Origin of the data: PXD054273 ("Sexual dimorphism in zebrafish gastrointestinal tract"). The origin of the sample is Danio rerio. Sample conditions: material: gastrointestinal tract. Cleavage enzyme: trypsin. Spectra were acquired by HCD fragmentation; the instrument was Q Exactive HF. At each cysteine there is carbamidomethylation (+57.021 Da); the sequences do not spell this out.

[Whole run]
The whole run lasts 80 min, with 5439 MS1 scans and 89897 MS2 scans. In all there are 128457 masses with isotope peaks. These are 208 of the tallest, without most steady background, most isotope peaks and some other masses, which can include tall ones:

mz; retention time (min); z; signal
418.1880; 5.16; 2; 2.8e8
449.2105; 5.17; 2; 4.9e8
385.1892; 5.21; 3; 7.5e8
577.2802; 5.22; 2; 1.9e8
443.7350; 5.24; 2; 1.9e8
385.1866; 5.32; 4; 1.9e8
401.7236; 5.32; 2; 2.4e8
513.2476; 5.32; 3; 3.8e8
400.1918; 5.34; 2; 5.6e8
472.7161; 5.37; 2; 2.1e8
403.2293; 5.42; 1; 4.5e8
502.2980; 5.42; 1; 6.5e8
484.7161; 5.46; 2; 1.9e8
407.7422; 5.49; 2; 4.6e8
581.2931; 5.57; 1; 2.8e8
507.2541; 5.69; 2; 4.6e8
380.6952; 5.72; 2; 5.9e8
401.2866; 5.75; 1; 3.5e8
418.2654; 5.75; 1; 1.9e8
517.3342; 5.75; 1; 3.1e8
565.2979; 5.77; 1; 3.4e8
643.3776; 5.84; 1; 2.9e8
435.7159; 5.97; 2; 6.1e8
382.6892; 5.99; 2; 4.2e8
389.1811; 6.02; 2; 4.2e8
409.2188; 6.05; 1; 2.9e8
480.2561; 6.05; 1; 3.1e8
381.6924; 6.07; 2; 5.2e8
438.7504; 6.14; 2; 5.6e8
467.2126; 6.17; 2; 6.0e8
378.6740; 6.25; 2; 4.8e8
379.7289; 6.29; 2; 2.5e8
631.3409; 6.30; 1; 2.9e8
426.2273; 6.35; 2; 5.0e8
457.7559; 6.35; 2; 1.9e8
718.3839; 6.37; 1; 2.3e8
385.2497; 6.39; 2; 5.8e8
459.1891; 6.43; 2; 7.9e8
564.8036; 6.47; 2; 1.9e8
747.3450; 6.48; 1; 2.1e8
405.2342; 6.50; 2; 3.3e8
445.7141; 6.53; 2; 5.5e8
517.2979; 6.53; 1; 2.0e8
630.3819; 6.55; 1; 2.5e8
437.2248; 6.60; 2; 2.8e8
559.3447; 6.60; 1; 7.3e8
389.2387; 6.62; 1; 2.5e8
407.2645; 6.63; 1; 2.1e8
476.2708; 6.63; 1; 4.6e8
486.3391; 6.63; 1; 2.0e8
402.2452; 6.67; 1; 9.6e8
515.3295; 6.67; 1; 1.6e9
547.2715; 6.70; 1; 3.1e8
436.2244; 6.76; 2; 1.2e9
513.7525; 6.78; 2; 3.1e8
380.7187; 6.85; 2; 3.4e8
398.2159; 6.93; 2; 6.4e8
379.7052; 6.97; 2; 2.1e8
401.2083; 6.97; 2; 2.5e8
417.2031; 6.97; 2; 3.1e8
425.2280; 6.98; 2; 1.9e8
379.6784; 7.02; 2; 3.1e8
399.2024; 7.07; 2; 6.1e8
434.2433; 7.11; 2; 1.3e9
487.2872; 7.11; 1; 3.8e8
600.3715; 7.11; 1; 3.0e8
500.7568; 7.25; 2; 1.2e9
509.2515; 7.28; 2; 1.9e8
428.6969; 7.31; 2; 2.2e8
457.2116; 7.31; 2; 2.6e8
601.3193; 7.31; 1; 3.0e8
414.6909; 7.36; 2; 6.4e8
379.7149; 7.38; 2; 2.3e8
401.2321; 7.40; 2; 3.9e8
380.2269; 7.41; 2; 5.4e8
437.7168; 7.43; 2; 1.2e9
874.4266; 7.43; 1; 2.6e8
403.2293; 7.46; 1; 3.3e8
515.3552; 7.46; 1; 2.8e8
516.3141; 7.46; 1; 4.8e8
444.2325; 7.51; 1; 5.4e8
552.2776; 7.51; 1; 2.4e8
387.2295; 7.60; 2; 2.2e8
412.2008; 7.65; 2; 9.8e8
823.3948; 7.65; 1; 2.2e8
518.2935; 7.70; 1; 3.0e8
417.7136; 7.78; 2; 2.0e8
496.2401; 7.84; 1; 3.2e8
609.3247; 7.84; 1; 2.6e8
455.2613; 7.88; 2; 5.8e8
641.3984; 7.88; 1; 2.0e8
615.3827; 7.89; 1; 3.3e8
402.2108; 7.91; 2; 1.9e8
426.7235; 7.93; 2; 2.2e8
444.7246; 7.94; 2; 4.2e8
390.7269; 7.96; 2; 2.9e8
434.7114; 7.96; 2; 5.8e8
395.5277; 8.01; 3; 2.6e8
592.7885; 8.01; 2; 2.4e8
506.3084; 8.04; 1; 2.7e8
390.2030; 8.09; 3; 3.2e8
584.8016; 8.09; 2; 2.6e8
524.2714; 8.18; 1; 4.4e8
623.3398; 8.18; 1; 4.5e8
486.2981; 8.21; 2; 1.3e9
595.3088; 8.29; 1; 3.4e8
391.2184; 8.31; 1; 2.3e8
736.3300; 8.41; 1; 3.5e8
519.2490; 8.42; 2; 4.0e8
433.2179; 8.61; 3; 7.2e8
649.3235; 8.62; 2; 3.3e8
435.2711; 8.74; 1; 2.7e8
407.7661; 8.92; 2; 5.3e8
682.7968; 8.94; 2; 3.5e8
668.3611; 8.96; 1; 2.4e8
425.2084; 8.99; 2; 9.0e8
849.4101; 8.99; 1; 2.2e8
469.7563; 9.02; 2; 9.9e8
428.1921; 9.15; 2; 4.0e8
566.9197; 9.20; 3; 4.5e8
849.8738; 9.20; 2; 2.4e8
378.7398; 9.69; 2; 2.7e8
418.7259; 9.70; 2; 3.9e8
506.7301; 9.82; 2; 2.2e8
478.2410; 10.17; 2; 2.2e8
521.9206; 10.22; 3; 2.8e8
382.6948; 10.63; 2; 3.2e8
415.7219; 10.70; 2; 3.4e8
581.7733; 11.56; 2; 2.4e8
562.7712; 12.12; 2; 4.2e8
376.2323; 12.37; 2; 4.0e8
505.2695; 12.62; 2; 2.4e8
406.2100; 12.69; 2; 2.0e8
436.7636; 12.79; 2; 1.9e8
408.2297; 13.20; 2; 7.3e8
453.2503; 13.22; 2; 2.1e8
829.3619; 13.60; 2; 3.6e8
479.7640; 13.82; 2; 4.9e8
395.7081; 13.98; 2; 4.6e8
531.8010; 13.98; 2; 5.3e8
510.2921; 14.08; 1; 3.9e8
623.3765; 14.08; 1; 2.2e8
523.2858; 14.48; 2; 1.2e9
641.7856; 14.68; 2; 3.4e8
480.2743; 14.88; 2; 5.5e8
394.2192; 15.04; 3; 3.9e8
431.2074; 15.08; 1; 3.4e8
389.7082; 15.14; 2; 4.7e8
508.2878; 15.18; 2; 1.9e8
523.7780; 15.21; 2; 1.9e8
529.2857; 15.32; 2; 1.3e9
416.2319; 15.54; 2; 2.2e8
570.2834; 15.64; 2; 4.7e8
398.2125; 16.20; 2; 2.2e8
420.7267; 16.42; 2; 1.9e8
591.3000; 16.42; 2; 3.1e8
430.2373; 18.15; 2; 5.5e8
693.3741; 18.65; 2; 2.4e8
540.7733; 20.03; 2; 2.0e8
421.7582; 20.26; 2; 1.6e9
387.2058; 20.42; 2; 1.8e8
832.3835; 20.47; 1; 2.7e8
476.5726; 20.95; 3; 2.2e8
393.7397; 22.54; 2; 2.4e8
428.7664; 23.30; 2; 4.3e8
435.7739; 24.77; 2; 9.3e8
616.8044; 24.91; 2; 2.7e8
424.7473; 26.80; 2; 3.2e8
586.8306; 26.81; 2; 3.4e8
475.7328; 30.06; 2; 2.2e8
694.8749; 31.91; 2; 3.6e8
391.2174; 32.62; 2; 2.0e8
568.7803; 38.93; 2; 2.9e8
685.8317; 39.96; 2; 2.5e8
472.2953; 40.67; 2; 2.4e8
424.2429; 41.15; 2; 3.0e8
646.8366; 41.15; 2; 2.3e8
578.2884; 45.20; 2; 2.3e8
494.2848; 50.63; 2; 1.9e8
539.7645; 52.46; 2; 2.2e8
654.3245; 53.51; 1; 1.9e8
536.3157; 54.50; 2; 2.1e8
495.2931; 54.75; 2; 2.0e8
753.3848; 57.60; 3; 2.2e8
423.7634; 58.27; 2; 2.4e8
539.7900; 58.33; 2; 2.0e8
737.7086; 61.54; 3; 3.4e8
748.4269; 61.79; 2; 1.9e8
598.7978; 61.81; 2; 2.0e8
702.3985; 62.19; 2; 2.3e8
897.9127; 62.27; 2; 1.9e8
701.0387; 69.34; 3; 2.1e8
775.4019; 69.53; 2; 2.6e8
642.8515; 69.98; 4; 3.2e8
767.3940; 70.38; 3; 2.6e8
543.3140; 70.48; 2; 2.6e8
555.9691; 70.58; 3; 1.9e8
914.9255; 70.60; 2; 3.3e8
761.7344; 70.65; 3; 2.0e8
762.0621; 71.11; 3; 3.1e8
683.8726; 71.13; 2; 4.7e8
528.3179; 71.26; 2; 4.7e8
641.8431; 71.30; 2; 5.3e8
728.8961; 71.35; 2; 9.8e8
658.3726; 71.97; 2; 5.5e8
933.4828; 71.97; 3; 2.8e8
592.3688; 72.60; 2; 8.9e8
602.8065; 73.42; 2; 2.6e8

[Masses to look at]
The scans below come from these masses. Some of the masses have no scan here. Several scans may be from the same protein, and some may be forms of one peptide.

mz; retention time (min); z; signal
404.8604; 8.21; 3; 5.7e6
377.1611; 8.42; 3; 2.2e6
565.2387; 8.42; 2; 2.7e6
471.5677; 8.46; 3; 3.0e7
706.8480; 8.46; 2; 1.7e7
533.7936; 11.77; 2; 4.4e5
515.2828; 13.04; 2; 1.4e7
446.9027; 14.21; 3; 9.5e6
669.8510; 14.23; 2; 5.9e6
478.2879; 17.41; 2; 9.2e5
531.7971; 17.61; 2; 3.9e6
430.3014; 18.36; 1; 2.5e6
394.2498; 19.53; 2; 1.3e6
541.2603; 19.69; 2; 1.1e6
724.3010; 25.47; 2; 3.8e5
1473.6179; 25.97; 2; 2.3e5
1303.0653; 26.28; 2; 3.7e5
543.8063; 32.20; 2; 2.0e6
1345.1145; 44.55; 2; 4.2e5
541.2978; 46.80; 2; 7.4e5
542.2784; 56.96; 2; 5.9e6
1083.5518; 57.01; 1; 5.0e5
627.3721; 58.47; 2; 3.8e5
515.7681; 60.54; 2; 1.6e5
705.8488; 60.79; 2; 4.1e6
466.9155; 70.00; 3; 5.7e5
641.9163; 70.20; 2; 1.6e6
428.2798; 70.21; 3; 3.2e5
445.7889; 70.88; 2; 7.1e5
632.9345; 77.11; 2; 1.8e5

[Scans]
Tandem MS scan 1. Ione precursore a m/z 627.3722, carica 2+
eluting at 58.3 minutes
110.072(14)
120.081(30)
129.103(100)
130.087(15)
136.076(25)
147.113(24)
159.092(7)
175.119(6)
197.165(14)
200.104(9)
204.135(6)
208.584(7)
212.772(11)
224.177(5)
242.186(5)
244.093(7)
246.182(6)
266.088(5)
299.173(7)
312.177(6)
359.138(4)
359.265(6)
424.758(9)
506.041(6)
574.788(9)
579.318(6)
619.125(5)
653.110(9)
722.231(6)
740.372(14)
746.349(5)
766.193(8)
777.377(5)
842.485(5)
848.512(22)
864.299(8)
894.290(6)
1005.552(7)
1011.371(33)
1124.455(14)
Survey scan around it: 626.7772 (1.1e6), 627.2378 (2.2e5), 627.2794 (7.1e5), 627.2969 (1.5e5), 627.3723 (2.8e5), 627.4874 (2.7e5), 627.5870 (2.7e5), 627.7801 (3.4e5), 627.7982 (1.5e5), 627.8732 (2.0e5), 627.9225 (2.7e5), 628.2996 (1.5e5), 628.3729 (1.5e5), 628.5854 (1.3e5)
Peptide call: AQVLHVLAAFGK (prob. 90%)
Source protein: Nuclear pore complex protein Nup205 isoform X1 (nup205, A0A8M9PFD6)
Annotated peaks: 147.113 -> y1, 204.135 -> y2, 842.485 -> y8, 200.104 -> b2, 299.173 -> b3, 129.103 -> y1-H2O, 130.087 -> y1-NH3, 110.072 -> immonium H, 120.081 -> immonium F

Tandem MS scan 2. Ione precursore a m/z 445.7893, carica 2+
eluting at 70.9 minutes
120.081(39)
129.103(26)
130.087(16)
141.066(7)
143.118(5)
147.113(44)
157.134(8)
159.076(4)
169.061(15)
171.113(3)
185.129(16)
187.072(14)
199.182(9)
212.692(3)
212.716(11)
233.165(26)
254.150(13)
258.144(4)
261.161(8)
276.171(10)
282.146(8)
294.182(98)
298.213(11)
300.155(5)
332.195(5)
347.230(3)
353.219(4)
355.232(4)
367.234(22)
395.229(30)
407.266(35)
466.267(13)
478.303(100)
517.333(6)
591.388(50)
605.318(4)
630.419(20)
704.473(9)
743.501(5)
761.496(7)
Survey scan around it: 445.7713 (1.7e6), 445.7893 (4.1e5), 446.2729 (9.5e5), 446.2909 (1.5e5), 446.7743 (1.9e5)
Peptide call: FLLGLSLK (prob. 85%); or anything else (prob. 15%)
Source protein: Uncharacterized protein isoform X1 (LOC559196, A0AB32TXA9)
Annotated peaks: 147.113 -> y1, 347.230 -> y3, 517.333 -> y5, 630.419 -> y6, 743.501 -> y7, 261.161 -> b2, 129.103 -> y1-H2O, 130.087 -> y1-NH3, 233.165 -> a2, 258.144 -> int(GLS), 120.081 -> immonium F

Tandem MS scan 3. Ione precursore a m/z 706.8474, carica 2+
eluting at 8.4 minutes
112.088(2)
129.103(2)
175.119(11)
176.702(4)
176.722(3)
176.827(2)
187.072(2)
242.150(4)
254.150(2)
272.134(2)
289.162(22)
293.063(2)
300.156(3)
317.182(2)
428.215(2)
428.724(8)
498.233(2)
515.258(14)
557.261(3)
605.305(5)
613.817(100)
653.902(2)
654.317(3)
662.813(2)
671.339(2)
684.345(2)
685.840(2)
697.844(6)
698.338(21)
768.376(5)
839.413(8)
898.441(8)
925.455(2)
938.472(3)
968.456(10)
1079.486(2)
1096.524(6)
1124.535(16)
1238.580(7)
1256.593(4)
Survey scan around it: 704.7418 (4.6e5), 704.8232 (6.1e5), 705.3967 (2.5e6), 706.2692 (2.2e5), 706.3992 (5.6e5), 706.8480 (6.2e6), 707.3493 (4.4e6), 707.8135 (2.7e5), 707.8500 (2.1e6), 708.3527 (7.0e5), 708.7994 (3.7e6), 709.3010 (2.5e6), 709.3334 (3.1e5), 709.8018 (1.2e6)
Peptide call: ADLQEANRPENR (prob. 99%)
Source protein: Acid phosphatase type 7 (acp7, A5D6U8)
Annotated peaks: 175.119 -> y1, 289.162 -> y2, 515.258 -> y4, 428.724 -> y7++, 613.817 -> y10++, 187.072 -> b2, 300.156 -> b3, 428.215 -> b4, 557.261 -> b5, 898.441 -> b8, 1124.535 -> b10, 1238.580 -> b11, 272.134 -> y2-NH3, 498.233 -> y4-NH3, 768.376 -> y6-NH3, 839.413 -> y7-NH3, 968.456 -> y8-NH3, 1096.524 -> y9-NH3, 605.305 -> y10-NH3++, 662.813 -> y11-NH3++, 697.844 -> precursor-H2O++, 698.338 -> precursor-NH3++, 242.150 -> int(LQ), 112.088 -> immonium R-NH3

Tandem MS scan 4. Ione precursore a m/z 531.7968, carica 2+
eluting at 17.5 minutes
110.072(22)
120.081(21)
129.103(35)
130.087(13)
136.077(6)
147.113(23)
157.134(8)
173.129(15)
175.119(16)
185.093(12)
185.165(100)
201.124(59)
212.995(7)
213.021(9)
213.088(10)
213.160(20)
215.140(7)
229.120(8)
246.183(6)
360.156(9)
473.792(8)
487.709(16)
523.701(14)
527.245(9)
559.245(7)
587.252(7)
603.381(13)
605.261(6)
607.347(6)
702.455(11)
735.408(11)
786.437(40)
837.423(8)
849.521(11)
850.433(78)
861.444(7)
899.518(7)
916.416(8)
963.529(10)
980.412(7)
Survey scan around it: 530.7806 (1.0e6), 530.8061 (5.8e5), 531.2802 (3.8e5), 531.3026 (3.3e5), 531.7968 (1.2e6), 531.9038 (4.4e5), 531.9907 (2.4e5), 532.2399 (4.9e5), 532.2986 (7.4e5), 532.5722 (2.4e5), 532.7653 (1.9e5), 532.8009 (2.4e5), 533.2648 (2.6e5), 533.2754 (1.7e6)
Peptide call: VIDQM[Oxidation]TLVK (prob. 99%)
Source protein: Acid phosphatase type 7 (acp7, A5D6U8)
Annotated peaks: 147.113 -> y1, 246.183 -> y2, 607.347 -> y5, 735.408 -> y6, 850.433 -> y7, 963.529 -> y8, 213.160 -> b2, 129.103 -> y1-H2O, 130.087 -> y1-NH3, 786.437 -> y7-CH4SO, 899.518 -> y8-CH4SO, 185.165 -> a2

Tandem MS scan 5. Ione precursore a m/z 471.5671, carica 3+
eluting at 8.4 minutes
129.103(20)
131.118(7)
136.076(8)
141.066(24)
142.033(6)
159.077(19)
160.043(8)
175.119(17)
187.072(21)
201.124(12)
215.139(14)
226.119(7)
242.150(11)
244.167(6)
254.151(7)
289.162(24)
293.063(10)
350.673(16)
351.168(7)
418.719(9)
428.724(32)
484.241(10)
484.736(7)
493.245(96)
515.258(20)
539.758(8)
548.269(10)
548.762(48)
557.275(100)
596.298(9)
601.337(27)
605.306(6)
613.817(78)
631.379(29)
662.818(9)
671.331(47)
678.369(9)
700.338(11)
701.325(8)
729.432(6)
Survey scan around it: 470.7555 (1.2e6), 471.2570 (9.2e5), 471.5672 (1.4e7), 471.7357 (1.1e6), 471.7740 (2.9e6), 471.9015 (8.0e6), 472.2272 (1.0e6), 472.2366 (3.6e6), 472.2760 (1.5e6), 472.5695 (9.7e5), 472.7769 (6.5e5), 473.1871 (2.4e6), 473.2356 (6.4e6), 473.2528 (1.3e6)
The same neutral mass as scan 3, in a different charge state and at about the same time. The peaks in common include scan 3's b2, y1, y2, y4, y7++ and y10++.
Peptide call: ADLQEANRPENR (prob. 99%)
Source protein: Acid phosphatase type 7 (acp7, A5D6U8)
Annotated peaks: 175.119 -> y1, 289.162 -> y2, 515.258 -> y4, 428.724 -> y7++, 493.245 -> y8++, 557.275 -> y9++, 613.817 -> y10++, 671.331 -> y11++, 187.072 -> b2, 484.241 -> y8-H2O++, 484.736 -> y8-NH3++, 548.269 -> y9-H2O++, 548.762 -> y9-NH3++, 605.306 -> y10-NH3++, 662.818 -> y11-NH3++, 159.077 -> a2, 242.150 -> int(LQ)

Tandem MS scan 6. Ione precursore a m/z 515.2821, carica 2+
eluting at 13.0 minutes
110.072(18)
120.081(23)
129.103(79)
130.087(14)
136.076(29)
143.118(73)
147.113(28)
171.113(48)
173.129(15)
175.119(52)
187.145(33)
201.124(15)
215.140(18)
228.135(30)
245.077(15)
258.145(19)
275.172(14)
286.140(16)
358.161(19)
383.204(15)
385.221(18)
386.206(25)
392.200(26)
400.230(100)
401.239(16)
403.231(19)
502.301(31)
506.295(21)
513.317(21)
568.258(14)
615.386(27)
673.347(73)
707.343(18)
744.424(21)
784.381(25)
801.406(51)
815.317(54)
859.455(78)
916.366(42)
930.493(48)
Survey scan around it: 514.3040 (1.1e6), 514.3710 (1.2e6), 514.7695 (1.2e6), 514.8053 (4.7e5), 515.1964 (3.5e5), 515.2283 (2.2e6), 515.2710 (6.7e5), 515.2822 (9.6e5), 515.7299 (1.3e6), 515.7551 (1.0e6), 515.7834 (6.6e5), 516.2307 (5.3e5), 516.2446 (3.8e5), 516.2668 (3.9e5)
Peptide call: VADELVQQK (prob. 99%)
Source protein: Cytochrome P450 (cyp27a3, B0UYB4)
Annotated peaks: 147.113 -> y1, 275.172 -> y2, 403.231 -> y3, 502.301 -> y4, 615.386 -> y5, 744.424 -> y6, 859.455 -> y7, 930.493 -> y8, 171.113 -> b2, 286.140 -> b3, 129.103 -> y1-H2O, 130.087 -> y1-NH3, 385.221 -> y3-H2O, 386.206 -> y3-NH3, 143.118 -> a2, 258.145 -> a3, 358.161 -> int(DEL)

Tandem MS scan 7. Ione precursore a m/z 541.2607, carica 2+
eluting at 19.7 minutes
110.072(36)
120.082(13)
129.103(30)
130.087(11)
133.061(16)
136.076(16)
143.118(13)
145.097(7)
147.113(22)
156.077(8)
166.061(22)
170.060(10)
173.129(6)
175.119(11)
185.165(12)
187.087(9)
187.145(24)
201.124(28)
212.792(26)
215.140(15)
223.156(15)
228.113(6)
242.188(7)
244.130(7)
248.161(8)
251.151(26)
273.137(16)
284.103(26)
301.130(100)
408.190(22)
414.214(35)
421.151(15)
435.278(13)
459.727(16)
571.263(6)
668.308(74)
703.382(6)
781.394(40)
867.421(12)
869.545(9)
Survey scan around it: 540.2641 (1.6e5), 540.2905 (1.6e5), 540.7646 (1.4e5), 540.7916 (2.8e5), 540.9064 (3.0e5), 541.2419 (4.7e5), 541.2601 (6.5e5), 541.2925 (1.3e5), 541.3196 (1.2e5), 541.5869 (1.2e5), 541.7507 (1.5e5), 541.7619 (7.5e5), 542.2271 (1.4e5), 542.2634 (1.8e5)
Peptide call: YHLPYCTK (prob. 99%)
Source protein: Serine peptidase inhibitor, Kazal type 2, tandem duplicate 5 (spink2.5, A0A0R4IF19)
Annotated peaks: 147.113 -> y1, 248.161 -> y2, 408.190 -> y3, 668.308 -> y5, 781.394 -> y6, 459.727 -> y7++, 301.130 -> b2, 414.214 -> b3, 129.103 -> y1-H2O, 130.087 -> y1-NH3, 273.137 -> a2, 223.156 -> int(HL-CO), 251.151 -> int(HL), 421.151 -> int(PYC), 110.072 -> immonium H, 136.076 -> immonium Y

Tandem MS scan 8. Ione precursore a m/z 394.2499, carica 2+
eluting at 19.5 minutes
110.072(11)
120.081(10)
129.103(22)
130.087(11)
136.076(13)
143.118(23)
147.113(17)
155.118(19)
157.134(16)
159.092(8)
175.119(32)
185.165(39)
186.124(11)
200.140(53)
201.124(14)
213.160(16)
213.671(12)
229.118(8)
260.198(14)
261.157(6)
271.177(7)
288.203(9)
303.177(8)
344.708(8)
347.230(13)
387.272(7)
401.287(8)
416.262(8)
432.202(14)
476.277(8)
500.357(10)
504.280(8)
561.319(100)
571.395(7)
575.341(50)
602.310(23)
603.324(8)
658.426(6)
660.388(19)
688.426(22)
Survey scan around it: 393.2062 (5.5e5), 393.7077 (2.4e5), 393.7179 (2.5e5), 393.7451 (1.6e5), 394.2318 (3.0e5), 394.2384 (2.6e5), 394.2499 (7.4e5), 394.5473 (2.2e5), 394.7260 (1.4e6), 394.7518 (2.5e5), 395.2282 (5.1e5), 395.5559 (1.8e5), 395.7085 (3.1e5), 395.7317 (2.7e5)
Peptide call: VLVESLK (prob. 95%)
Source protein: Nuclear pore complex protein Nup205 isoform X1 (nup205, A0A8M9PFD6)
Annotated peaks: 147.113 -> y1, 260.198 -> y2, 347.230 -> y3, 476.277 -> y4, 575.341 -> y5, 688.426 -> y6, 213.160 -> b2, 129.103 -> y1-H2O, 130.087 -> y1-NH3, 185.165 -> a2

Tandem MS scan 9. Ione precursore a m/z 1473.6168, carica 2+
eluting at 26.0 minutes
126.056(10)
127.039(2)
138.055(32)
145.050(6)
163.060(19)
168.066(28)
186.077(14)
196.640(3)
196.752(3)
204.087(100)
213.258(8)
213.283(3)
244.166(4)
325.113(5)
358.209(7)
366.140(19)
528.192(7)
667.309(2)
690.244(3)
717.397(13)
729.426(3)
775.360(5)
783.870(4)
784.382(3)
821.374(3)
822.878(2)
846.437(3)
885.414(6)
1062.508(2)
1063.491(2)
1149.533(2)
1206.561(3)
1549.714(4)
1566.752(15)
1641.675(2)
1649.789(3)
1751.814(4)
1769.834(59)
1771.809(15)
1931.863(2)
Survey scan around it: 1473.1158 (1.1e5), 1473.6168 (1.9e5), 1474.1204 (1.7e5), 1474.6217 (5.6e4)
Peptide call: VFN[Glycan:HexNAc2Hex6]GSSEEPYVNPK as its M+1 isotope (prob. 90%)
Source protein: Acid phosphatase type 7 (acp7, A5D6U8)
Annotated peaks: 244.166 -> y2, 358.209 -> y3, 717.397 -> y6, 846.437 -> y7, 1062.508 -> y9, 1149.533 -> y10, 1206.561 -> y11, 138.055 -> ox HexNAc fragment, 168.066 -> ox HexNAc-2H2O, 186.077 -> ox HexNAc-H2O, 204.087 -> ox HexNAc, 366.140 -> ox HexHexNAc, 528.192 -> ox Hex2HexNAc, 783.870 -> Y0++, 885.414 -> Y1++, 1566.752 -> Y0, 1769.834 -> Y1

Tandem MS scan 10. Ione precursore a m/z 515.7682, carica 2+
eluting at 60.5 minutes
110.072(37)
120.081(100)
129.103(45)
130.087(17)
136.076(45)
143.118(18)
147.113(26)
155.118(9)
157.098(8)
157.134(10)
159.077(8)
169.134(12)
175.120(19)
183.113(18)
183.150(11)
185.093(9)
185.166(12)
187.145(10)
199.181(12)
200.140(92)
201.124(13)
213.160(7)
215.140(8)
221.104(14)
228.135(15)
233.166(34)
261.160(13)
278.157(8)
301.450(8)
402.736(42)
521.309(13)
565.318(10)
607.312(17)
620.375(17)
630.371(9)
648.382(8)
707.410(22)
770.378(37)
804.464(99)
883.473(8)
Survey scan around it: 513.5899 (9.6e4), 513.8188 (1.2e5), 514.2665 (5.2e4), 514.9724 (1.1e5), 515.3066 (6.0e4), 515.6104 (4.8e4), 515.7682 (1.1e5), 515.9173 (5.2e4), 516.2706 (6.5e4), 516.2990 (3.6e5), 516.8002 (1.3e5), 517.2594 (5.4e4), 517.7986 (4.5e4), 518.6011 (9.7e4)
Peptide call: FLYSELMK (prob. 90%)
Source protein: Double-stranded RNA-specific adenosine deaminase isoform X1 (adar, A0AC58HHB6)
Annotated peaks: 147.113 -> y1, 278.157 -> y2, 607.312 -> y5, 770.378 -> y6, 883.473 -> y7, 261.160 -> b2, 129.103 -> y1-H2O, 130.087 -> y1-NH3, 233.166 -> a2, 120.081 -> immonium F, 136.076 -> immonium Y
Probably co-isolated: NLPSVGGFLK (2+, m/z 516.30): 228.135 -> b2, 521.309 -> y5, 620.375 -> y6, 707.410 -> y7, 804.464 -> y8

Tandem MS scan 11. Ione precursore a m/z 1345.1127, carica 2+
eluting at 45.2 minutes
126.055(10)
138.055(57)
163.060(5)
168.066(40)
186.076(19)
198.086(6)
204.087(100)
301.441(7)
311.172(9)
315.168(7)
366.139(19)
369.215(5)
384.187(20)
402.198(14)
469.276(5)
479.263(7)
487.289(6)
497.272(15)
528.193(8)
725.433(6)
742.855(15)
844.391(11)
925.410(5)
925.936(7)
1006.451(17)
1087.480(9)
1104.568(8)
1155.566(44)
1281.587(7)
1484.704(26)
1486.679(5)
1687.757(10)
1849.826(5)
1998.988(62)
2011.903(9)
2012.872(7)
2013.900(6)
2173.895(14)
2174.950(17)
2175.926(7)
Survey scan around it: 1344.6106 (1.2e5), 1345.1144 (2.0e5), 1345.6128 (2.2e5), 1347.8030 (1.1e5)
Peptide call: no reliable match

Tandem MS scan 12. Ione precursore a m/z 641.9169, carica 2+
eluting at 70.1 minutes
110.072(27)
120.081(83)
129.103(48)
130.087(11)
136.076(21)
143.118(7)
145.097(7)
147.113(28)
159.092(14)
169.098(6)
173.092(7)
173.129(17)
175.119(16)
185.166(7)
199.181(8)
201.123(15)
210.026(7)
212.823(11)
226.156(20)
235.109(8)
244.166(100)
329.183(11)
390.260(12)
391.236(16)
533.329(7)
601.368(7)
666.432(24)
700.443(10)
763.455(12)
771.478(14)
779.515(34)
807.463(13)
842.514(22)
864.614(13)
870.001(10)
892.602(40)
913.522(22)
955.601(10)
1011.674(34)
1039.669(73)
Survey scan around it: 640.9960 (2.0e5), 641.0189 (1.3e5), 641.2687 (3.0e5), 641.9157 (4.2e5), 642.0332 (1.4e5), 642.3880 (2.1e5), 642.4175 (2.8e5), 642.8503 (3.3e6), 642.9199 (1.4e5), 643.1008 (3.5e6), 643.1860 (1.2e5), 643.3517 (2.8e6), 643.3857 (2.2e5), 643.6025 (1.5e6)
Peptide call: RLSPIVILFPK (prob. 99%)
Source protein: Cytochrome P450 (cyp27a3, B0UYB4)
Annotated peaks: 147.113 -> y1, 244.166 -> y2, 391.236 -> y3, 666.432 -> b6, 779.515 -> b7, 390.260 -> b7++, 892.602 -> b8, 1039.669 -> b9, 129.103 -> y1-H2O, 130.087 -> y1-NH3, 226.156 -> y2-H2O, 1011.674 -> a9, 173.129 -> int(LS-CO), 201.123 -> int(LS), 120.081 -> immonium F

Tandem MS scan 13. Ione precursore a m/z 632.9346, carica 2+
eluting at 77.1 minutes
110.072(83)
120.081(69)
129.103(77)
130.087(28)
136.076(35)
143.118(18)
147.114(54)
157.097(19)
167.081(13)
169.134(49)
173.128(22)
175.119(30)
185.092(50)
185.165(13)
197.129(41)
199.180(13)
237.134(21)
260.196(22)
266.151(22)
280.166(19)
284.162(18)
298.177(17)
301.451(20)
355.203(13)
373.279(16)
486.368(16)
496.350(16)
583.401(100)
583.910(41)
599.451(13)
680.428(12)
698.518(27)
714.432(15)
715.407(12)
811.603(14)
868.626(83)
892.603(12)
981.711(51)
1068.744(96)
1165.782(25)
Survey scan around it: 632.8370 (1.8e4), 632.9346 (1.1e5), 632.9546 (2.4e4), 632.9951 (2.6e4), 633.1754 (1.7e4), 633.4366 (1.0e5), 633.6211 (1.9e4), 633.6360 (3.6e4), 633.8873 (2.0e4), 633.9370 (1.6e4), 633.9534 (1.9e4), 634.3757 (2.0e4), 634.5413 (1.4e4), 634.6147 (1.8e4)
Peptide call: VPSLGLVLLLLK (prob. 99%)
Source protein: Nuclear pore complex protein Nup205 isoform X1 (nup205, A0A8M9PFD6)
Annotated peaks: 147.114 -> y1, 260.196 -> y2, 373.279 -> y3, 486.368 -> y4, 599.451 -> y5, 698.518 -> y6, 811.603 -> y7, 868.626 -> y8, 981.711 -> y9, 1068.744 -> y10, 583.401 -> y11++, 197.129 -> b2, 284.162 -> b3, 129.103 -> y1-H2O, 130.087 -> y1-NH3, 266.151 -> b3-H2O, 169.134 -> a2, 157.097 -> int(PS-CO), 167.081 -> int(PS-H2O), 185.092 -> int(PS), 280.166 -> int(PSL-H2O), 298.177 -> int(PSL)

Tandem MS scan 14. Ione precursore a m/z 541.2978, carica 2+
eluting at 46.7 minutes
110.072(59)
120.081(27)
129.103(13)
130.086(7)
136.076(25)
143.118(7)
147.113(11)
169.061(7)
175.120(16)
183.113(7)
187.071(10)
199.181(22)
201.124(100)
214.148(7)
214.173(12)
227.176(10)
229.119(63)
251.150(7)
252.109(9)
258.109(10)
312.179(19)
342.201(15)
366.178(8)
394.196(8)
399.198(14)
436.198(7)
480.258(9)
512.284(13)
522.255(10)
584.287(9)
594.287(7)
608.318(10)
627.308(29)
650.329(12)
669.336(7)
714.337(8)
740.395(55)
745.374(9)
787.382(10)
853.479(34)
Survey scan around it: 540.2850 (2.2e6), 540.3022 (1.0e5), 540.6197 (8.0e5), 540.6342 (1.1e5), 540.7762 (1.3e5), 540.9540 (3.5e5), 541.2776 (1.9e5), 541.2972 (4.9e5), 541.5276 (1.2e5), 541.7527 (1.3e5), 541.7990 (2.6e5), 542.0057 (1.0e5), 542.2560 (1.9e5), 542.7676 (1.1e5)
Peptide call: DLLLDLHDK (prob. 99%)
Source protein: Nuclear pore complex protein Nup205 isoform X1 (nup205, A0A8M9PFD6)
Annotated peaks: 147.113 -> y1, 399.198 -> y3, 512.284 -> y4, 627.308 -> y5, 740.395 -> y6, 853.479 -> y7, 229.119 -> b2, 342.201 -> b3, 129.103 -> y1-H2O, 130.086 -> y1-NH3, 201.124 -> a2, 199.181 -> int(LL-CO), 227.176 -> int(LL), 251.150 -> int(LH), 366.178 -> int(DLH), 110.072 -> immonium H

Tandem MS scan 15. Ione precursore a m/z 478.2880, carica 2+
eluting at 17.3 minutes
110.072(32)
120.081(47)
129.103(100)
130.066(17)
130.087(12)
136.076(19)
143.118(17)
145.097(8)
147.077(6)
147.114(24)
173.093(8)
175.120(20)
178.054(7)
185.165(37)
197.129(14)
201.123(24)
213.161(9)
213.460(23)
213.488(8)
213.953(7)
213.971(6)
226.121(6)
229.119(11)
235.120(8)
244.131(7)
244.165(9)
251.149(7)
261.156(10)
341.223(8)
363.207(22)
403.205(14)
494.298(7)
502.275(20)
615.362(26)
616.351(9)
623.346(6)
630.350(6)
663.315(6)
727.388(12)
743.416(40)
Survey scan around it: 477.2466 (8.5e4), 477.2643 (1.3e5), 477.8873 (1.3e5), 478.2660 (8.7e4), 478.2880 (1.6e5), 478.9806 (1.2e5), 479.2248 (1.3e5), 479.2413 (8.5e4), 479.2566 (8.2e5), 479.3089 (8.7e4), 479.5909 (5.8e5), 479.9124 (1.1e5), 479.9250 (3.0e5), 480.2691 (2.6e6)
Peptide call: LVQLVNNR (prob. 98%)
Source protein: Nuclear pore complex protein Nup205 isoform X1 (nup205, A0A8M9PFD6)
Annotated peaks: 175.120 -> y1, 403.205 -> y3, 502.275 -> y4, 615.362 -> y5, 743.416 -> y6, 213.161 -> b2, 341.223 -> b3, 185.165 -> a2

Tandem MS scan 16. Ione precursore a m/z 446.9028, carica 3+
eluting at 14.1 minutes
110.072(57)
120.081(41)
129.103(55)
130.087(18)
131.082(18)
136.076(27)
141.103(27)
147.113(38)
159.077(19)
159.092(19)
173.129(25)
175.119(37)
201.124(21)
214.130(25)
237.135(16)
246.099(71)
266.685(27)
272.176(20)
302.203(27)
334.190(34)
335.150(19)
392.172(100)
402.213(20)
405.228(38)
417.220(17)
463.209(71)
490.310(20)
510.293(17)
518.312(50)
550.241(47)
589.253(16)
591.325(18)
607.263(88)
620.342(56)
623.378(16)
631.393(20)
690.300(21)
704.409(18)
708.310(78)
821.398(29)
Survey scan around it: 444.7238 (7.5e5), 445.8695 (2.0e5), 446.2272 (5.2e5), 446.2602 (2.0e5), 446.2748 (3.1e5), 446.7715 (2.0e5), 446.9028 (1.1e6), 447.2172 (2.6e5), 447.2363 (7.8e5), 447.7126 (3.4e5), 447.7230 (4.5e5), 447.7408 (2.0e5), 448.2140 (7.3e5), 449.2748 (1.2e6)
Peptide call: APVHIITGSAGCR (prob. 99%)
Source protein: Acid phosphatase type 7 (acp7, A5D6U8)
Annotated peaks: 175.119 -> y1, 335.150 -> y2, 392.172 -> y3, 463.209 -> y4, 550.241 -> y5, 607.263 -> y6, 708.310 -> y7, 821.398 -> y8, 405.228 -> b4, 518.312 -> b5, 631.393 -> b6, 589.253 -> y6-H2O, 690.300 -> y7-H2O, 141.103 -> a2, 131.082 -> int(TG-CO), 159.077 -> int(TG), 237.135 -> int(VH), 334.190 -> int(PVH), 110.072 -> immonium H

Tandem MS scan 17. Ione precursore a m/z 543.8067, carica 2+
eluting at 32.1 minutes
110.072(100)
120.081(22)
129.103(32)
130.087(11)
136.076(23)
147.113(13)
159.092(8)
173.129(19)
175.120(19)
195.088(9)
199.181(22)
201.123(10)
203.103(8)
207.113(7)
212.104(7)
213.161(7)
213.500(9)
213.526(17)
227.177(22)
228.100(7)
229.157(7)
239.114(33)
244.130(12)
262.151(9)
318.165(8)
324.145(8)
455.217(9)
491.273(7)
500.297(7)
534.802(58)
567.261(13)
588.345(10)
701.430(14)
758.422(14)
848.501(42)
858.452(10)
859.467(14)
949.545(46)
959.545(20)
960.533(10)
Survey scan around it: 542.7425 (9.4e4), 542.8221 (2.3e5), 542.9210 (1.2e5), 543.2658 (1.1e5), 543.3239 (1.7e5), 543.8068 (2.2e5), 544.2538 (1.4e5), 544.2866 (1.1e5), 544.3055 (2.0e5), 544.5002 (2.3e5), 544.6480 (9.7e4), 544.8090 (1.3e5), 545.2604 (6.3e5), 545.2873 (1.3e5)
Peptide call: HTFIQALTR (prob. 99%)
Source protein: Nuclear pore complex protein Nup205 isoform X1 (nup205, A0A8M9PFD6)
Annotated peaks: 175.120 -> y1, 588.345 -> y5, 701.430 -> y6, 848.501 -> y7, 949.545 -> y8, 239.114 -> b2, 534.802 -> precursor-H2O++, 110.072 -> immonium H, 120.081 -> immonium F

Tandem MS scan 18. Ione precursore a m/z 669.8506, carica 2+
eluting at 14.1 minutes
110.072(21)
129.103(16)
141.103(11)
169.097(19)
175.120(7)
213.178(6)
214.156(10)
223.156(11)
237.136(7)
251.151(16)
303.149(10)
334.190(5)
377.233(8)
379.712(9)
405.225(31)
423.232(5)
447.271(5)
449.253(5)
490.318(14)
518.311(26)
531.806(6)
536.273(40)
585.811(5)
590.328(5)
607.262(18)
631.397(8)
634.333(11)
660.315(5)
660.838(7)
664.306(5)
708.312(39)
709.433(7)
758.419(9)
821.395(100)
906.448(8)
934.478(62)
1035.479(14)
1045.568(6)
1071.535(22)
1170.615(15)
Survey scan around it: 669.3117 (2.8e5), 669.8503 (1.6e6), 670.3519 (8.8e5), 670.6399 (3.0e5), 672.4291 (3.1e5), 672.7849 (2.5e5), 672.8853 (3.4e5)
Same neutral mass as scan 16, in a different charge state and at about the same time. The peaks in common include scan 16's b4, b5, b6, y1, y6, y7 and y8.
Peptide call: APVHIITGSAGCR (prob. 99%)
Source protein: Acid phosphatase type 7 (acp7, A5D6U8)
Annotated peaks: 175.120 -> y1, 607.262 -> y6, 708.312 -> y7, 821.395 -> y8, 934.478 -> y9, 1071.535 -> y10, 536.273 -> y10++, 1170.615 -> y11, 585.811 -> y11++, 634.333 -> y12++, 169.097 -> b2, 405.225 -> b4, 518.311 -> b5, 631.397 -> b6, 141.103 -> a2, 377.233 -> a4, 490.318 -> a5, 223.156 -> int(HI-CO), 237.136 -> int(VH), 251.151 -> int(HI), 334.190 -> int(PVH), 447.271 -> int(PVHI), 110.072 -> immonium H

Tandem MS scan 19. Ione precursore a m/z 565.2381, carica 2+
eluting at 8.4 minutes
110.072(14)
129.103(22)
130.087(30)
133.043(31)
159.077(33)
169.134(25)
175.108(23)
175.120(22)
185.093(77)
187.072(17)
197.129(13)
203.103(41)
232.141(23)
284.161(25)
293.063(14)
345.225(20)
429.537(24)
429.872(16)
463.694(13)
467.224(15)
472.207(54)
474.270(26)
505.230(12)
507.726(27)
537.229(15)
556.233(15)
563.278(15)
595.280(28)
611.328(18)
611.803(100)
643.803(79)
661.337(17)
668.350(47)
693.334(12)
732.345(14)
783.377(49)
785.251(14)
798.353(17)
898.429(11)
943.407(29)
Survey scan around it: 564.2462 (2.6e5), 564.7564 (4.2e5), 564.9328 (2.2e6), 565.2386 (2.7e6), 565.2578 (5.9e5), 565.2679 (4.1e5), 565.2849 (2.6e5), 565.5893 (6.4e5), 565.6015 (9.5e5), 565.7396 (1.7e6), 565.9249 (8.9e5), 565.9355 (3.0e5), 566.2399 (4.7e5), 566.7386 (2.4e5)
Peptide call: DACDGHEIGR (prob. 99%)
Source protein: Nuclear pore complex protein Nup205 isoform X1 (nup205, A0A8M9PFD6)
Annotated peaks: 175.120 -> y1, 232.141 -> y2, 345.225 -> y3, 474.270 -> y4, 611.328 -> y5, 668.350 -> y6, 783.377 -> y7, 943.407 -> y8, 472.207 -> y8++, 507.726 -> y9++, 187.072 -> b2, 785.251 -> b7, 463.694 -> y8-NH3++, 159.077 -> a2, 556.233 -> precursor-H2O++, 110.072 -> immonium H, 133.043 -> immonium C(cam)

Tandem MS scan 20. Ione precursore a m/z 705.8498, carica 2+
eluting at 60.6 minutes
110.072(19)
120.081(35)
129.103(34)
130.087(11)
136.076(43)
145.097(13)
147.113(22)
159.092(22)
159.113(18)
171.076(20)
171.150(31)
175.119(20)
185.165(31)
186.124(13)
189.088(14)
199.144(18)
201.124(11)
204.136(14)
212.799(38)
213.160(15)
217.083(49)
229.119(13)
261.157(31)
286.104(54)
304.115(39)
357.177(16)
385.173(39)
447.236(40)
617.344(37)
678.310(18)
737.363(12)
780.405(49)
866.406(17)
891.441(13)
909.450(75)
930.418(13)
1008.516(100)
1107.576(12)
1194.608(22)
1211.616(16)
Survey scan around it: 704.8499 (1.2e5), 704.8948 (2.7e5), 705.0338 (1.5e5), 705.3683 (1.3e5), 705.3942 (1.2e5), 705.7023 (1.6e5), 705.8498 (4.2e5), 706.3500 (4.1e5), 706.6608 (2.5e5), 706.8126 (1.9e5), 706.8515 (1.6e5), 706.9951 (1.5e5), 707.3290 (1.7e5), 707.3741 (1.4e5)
Peptide call: TDSVVEYGLWGGK (prob. 99%)
Source protein: Acid phosphatase type 7 (acp7, A5D6U8)
Annotated peaks: 147.113 -> y1, 204.136 -> y2, 261.157 -> y3, 447.236 -> y4, 617.344 -> y6, 780.405 -> y7, 909.450 -> y8, 1008.516 -> y9, 1107.576 -> y10, 1194.608 -> y11, 217.083 -> b2, 304.115 -> b3, 129.103 -> y1-H2O, 130.087 -> y1-NH3, 186.124 -> y2-H2O, 891.441 -> y8-H2O, 286.104 -> b3-H2O, 385.173 -> b4-H2O, 189.088 -> a2, 171.150 -> int(VV-CO), 199.144 -> int(VV), 201.124 -> int(VE-CO), 229.119 -> int(VE), 136.076 -> immonium Y, 159.092 -> immonium W

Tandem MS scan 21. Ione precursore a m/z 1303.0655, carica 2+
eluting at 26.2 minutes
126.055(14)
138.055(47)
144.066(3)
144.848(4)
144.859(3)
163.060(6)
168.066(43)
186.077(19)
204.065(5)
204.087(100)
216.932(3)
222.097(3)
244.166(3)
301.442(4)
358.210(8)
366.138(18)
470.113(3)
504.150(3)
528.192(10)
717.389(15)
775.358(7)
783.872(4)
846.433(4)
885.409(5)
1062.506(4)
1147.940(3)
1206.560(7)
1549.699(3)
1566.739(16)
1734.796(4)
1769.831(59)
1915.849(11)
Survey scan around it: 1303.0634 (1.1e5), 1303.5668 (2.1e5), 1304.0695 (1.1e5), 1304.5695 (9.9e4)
Peptide call: VFNGSSEEPYVNPK plus an N-glycan near 1038 Da; its composition is open (prob. 90%)
Source protein: Acid phosphatase type 7 (acp7, A5D6U8)
Annotated peaks: 244.166 -> y2, 358.210 -> y3, 717.389 -> y6, 846.433 -> y7, 1062.506 -> y9, 1206.560 -> y11, 138.055 -> ox HexNAc fragment, 144.066 -> ox HexNAc fragment, 168.066 -> ox HexNAc-2H2O, 186.077 -> ox HexNAc-H2O, 204.087 -> ox HexNAc, 366.138 -> ox HexHexNAc, 528.192 -> ox Hex2HexNAc, 783.872 -> Y0++, 885.409 -> Y1++, 1566.739 -> Y0, 1769.831 -> Y1

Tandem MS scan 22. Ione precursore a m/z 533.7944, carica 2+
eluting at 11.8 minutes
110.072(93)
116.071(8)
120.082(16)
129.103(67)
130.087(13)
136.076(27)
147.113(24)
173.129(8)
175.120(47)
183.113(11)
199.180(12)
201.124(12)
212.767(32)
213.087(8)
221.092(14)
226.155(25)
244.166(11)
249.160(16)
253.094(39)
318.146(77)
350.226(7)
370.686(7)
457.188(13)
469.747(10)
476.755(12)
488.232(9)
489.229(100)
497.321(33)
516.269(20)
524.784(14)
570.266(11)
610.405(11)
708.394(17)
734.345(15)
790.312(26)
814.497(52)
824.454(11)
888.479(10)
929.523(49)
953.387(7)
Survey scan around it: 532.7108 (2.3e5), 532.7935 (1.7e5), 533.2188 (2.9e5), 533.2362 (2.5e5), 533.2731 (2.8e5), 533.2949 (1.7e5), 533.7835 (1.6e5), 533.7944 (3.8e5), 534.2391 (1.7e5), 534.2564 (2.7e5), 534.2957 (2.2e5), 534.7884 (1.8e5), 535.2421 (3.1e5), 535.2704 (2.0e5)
Peptide call: HDGFIPKPR (prob. 99%)
Source protein: Acid phosphatase type 7 (acp7, A5D6U8)
Annotated peaks: 175.120 -> y1, 497.321 -> y4, 610.405 -> y5, 814.497 -> y7, 929.523 -> y8, 253.094 -> b2, 457.188 -> b4, 570.266 -> b5, 524.784 -> precursor-H2O++, 110.072 -> immonium H, 120.082 -> immonium F

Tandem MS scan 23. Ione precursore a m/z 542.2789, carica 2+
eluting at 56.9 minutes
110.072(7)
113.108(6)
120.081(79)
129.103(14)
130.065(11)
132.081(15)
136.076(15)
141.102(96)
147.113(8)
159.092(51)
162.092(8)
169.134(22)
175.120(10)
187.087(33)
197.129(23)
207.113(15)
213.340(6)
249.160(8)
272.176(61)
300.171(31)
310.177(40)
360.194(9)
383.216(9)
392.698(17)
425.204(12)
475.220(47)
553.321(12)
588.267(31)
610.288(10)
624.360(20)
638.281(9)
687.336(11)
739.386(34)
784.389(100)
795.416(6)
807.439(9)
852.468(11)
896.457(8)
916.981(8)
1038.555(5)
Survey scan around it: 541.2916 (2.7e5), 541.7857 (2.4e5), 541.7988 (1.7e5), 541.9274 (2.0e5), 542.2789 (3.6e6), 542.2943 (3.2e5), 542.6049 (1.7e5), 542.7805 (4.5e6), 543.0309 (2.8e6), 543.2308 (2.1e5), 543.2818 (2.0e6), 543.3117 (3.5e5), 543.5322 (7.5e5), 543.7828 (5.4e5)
Peptide call: LWPVYDYK (prob. 99%)
Source protein: Acid phosphatase type 7 (acp7, A5D6U8)
Annotated peaks: 147.113 -> y1, 310.177 -> y2, 425.204 -> y3, 588.267 -> y4, 687.336 -> y5, 784.389 -> y6, 392.698 -> y6++, 300.171 -> b2, 129.103 -> y1-H2O, 272.176 -> a2, 169.134 -> int(PV-CO), 197.129 -> int(PV), 360.194 -> int(PVY), 475.220 -> int(PVYD), 638.281 -> int(PVYDY), 136.076 -> immonium Y, 159.092 -> immonium W
Probably co-isolated: FSTGGENRPAIWIDAGIHAR (4+, m/z 542.78): 175.120 -> y1, 383.216 -> y3, 553.321 -> y5, 624.360 -> y6, 739.386 -> y7, 852.468 -> y8, 1038.555 -> y9

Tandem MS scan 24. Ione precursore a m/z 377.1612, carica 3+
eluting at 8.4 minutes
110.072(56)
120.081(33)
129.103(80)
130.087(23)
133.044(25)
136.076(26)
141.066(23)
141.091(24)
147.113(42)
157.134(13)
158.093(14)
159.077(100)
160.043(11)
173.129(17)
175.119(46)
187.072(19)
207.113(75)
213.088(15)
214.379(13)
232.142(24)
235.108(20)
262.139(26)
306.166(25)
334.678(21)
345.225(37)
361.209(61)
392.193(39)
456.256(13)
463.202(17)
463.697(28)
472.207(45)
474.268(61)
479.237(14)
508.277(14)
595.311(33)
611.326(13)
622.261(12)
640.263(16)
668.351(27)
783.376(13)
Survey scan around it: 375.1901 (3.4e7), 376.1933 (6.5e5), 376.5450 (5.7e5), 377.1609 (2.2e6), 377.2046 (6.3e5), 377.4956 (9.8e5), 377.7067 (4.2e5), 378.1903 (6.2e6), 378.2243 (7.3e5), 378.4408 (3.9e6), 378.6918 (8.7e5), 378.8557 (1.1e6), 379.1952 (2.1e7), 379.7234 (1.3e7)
Same neutral mass as scan 19, in a different charge state and at about the same time. Shared peaks include scan 19's y1, y2, y3, y4, y5, y6, y7 and y8++.
Peptide call: DACDGHEIGR (prob. 99%)
Source protein: Nuclear pore complex protein Nup205 isoform X1 (nup205, A0A8M9PFD6)
Annotated peaks: 175.119 -> y1, 232.142 -> y2, 345.225 -> y3, 474.268 -> y4, 611.326 -> y5, 306.166 -> y5++, 668.351 -> y6, 334.678 -> y6++, 783.376 -> y7, 392.193 -> y7++, 472.207 -> y8++, 187.072 -> b2, 158.093 -> y1-NH3, 456.256 -> y4-H2O, 463.202 -> y8-H2O++, 463.697 -> y8-NH3++, 159.077 -> a2, 110.072 -> immonium H, 133.044 -> immonium C(cam)

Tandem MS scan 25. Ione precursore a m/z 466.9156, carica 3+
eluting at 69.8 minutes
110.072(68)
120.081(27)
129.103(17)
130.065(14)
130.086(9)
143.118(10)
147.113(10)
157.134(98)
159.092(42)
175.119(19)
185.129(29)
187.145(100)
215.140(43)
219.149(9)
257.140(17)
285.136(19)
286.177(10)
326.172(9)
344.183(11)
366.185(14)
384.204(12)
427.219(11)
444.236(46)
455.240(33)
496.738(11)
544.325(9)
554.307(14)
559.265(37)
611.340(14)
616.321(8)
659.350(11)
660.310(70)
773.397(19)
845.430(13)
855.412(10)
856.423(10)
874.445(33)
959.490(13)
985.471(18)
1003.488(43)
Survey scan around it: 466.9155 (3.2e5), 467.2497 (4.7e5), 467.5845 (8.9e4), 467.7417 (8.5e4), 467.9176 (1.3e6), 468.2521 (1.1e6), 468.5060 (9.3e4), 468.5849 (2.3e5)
Peptide call: HFVAVWDHLFK (prob. 99%)
Source protein: Cytochrome P450 (cyp27a3, B0UYB4)
Annotated peaks: 147.113 -> y1, 544.325 -> y4, 659.350 -> y5, 845.430 -> y6, 285.136 -> b2, 384.204 -> b3, 455.240 -> b4, 554.307 -> b5, 855.412 -> b7, 496.738 -> b8++, 129.103 -> y1-H2O, 130.086 -> y1-NH3, 257.140 -> a2, 110.072 -> immonium H, 120.081 -> immonium F, 159.092 -> immonium W, 856.423 -> b7 13C

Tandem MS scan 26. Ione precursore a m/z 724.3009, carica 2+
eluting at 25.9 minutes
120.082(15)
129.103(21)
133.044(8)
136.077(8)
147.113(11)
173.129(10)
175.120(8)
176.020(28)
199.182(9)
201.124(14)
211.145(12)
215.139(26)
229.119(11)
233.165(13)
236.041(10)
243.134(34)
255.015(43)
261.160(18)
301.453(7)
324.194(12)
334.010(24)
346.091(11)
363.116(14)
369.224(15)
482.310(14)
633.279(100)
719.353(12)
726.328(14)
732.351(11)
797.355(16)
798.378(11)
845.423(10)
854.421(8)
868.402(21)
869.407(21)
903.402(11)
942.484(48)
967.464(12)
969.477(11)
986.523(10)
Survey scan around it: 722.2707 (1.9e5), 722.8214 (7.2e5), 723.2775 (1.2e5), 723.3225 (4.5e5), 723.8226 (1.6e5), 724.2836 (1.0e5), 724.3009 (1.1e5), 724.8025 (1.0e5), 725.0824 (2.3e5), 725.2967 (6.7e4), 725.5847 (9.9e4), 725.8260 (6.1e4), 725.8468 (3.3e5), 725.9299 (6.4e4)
Peptide call: DDDCPLVPNCSR (prob. 99%)
Source protein: Serine peptidase inhibitor, Kazal type 2, tandem duplicate 5 (spink2.5, A0A0R4IF19)
Annotated peaks: 175.120 -> y1, 633.279 -> y5, 732.351 -> y6, 845.423 -> y7, 942.484 -> y8, 346.091 -> b3, 133.044 -> immonium C(cam)

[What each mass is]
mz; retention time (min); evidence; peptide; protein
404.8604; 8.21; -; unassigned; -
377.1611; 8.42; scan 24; DACDGHEIGR; nup205
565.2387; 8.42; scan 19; DACDGHEIGR; nup205
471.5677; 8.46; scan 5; ADLQEANRPENR; acp7
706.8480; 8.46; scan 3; ADLQEANRPENR; acp7
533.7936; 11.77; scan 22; HDGFIPKPR; acp7
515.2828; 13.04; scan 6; VADELVQQK; cyp27a3
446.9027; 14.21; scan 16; APVHIITGSAGCR; acp7
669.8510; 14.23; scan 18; APVHIITGSAGCR; acp7
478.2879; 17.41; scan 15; LVQLVNNR; nup205
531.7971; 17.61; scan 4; VIDQM[Oxidation]TLVK; acp7
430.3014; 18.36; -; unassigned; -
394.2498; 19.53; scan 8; VLVESLK; nup205
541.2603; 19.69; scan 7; YHLPYCTK; spink2.5
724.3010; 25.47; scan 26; DDDCPLVPNCSR; spink2.5
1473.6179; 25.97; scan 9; VFN[Glycan:HexNAc2Hex6]GSSEEPYVNPK as its M+1 isotope; acp7
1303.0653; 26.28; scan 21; VFNGSSEEPYVNPK plus an N-glycan near 1038 Da; its composition is open; acp7
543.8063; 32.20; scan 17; HTFIQALTR; nup205
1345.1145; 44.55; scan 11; unassigned; -
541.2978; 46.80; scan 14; DLLLDLHDK; nup205
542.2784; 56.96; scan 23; LWPVYDYK; acp7
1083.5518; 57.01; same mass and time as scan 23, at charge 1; LWPVYDYK; acp7
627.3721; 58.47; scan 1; AQVLHVLAAFGK; nup205
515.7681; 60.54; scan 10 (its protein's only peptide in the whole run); FLYSELMK; adar (rests on one peptide)
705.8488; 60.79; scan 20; TDSVVEYGLWGGK; acp7
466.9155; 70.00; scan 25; HFVAVWDHLFK; cyp27a3
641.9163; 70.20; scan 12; RLSPIVILFPK; cyp27a3
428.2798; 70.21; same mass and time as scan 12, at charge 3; RLSPIVILFPK; cyp27a3
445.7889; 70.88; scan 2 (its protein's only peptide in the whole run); FLLGLSLK; Uncharacterized protein isoform X1 (A0AB32TXA9) (rests on one peptide)
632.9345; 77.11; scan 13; VPSLGLVLLLLK; nup205

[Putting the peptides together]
- Scans 1, 8, 13, 14, 15, 17, 19 and 24: 7 peptides of Nuclear pore complex protein Nup205 isoform X1 (nup205, A0A8M9PFD6). These scans cover residues 645-656, 1316-1324, 1465-1474, 1505-1511, 1780-1791, 1852-1859 and 1980-1988 of its 1999 residues.
- Scans 3, 4, 5, 9, 16, 18, 20, 21, 22 and 23: 7 peptides of Acid phosphatase type 7 (acp7, A5D6U8). These scans cover residues 55-67, 266-277, 345-379, 382-390 and 426-434 of its 443 residues.
- Scans 6, 12 and 25: 3 peptides of Cytochrome P450 (cyp27a3, B0UYB4). These scans cover residues 238-248 and 259-278 of its 513 residues.
- Scans 7 and 26: 2 peptides of Serine peptidase inhibitor, Kazal type 2, tandem duplicate 5 (spink2.5, A0A0R4IF19). These scans cover residues 18-37 of its 76 residues.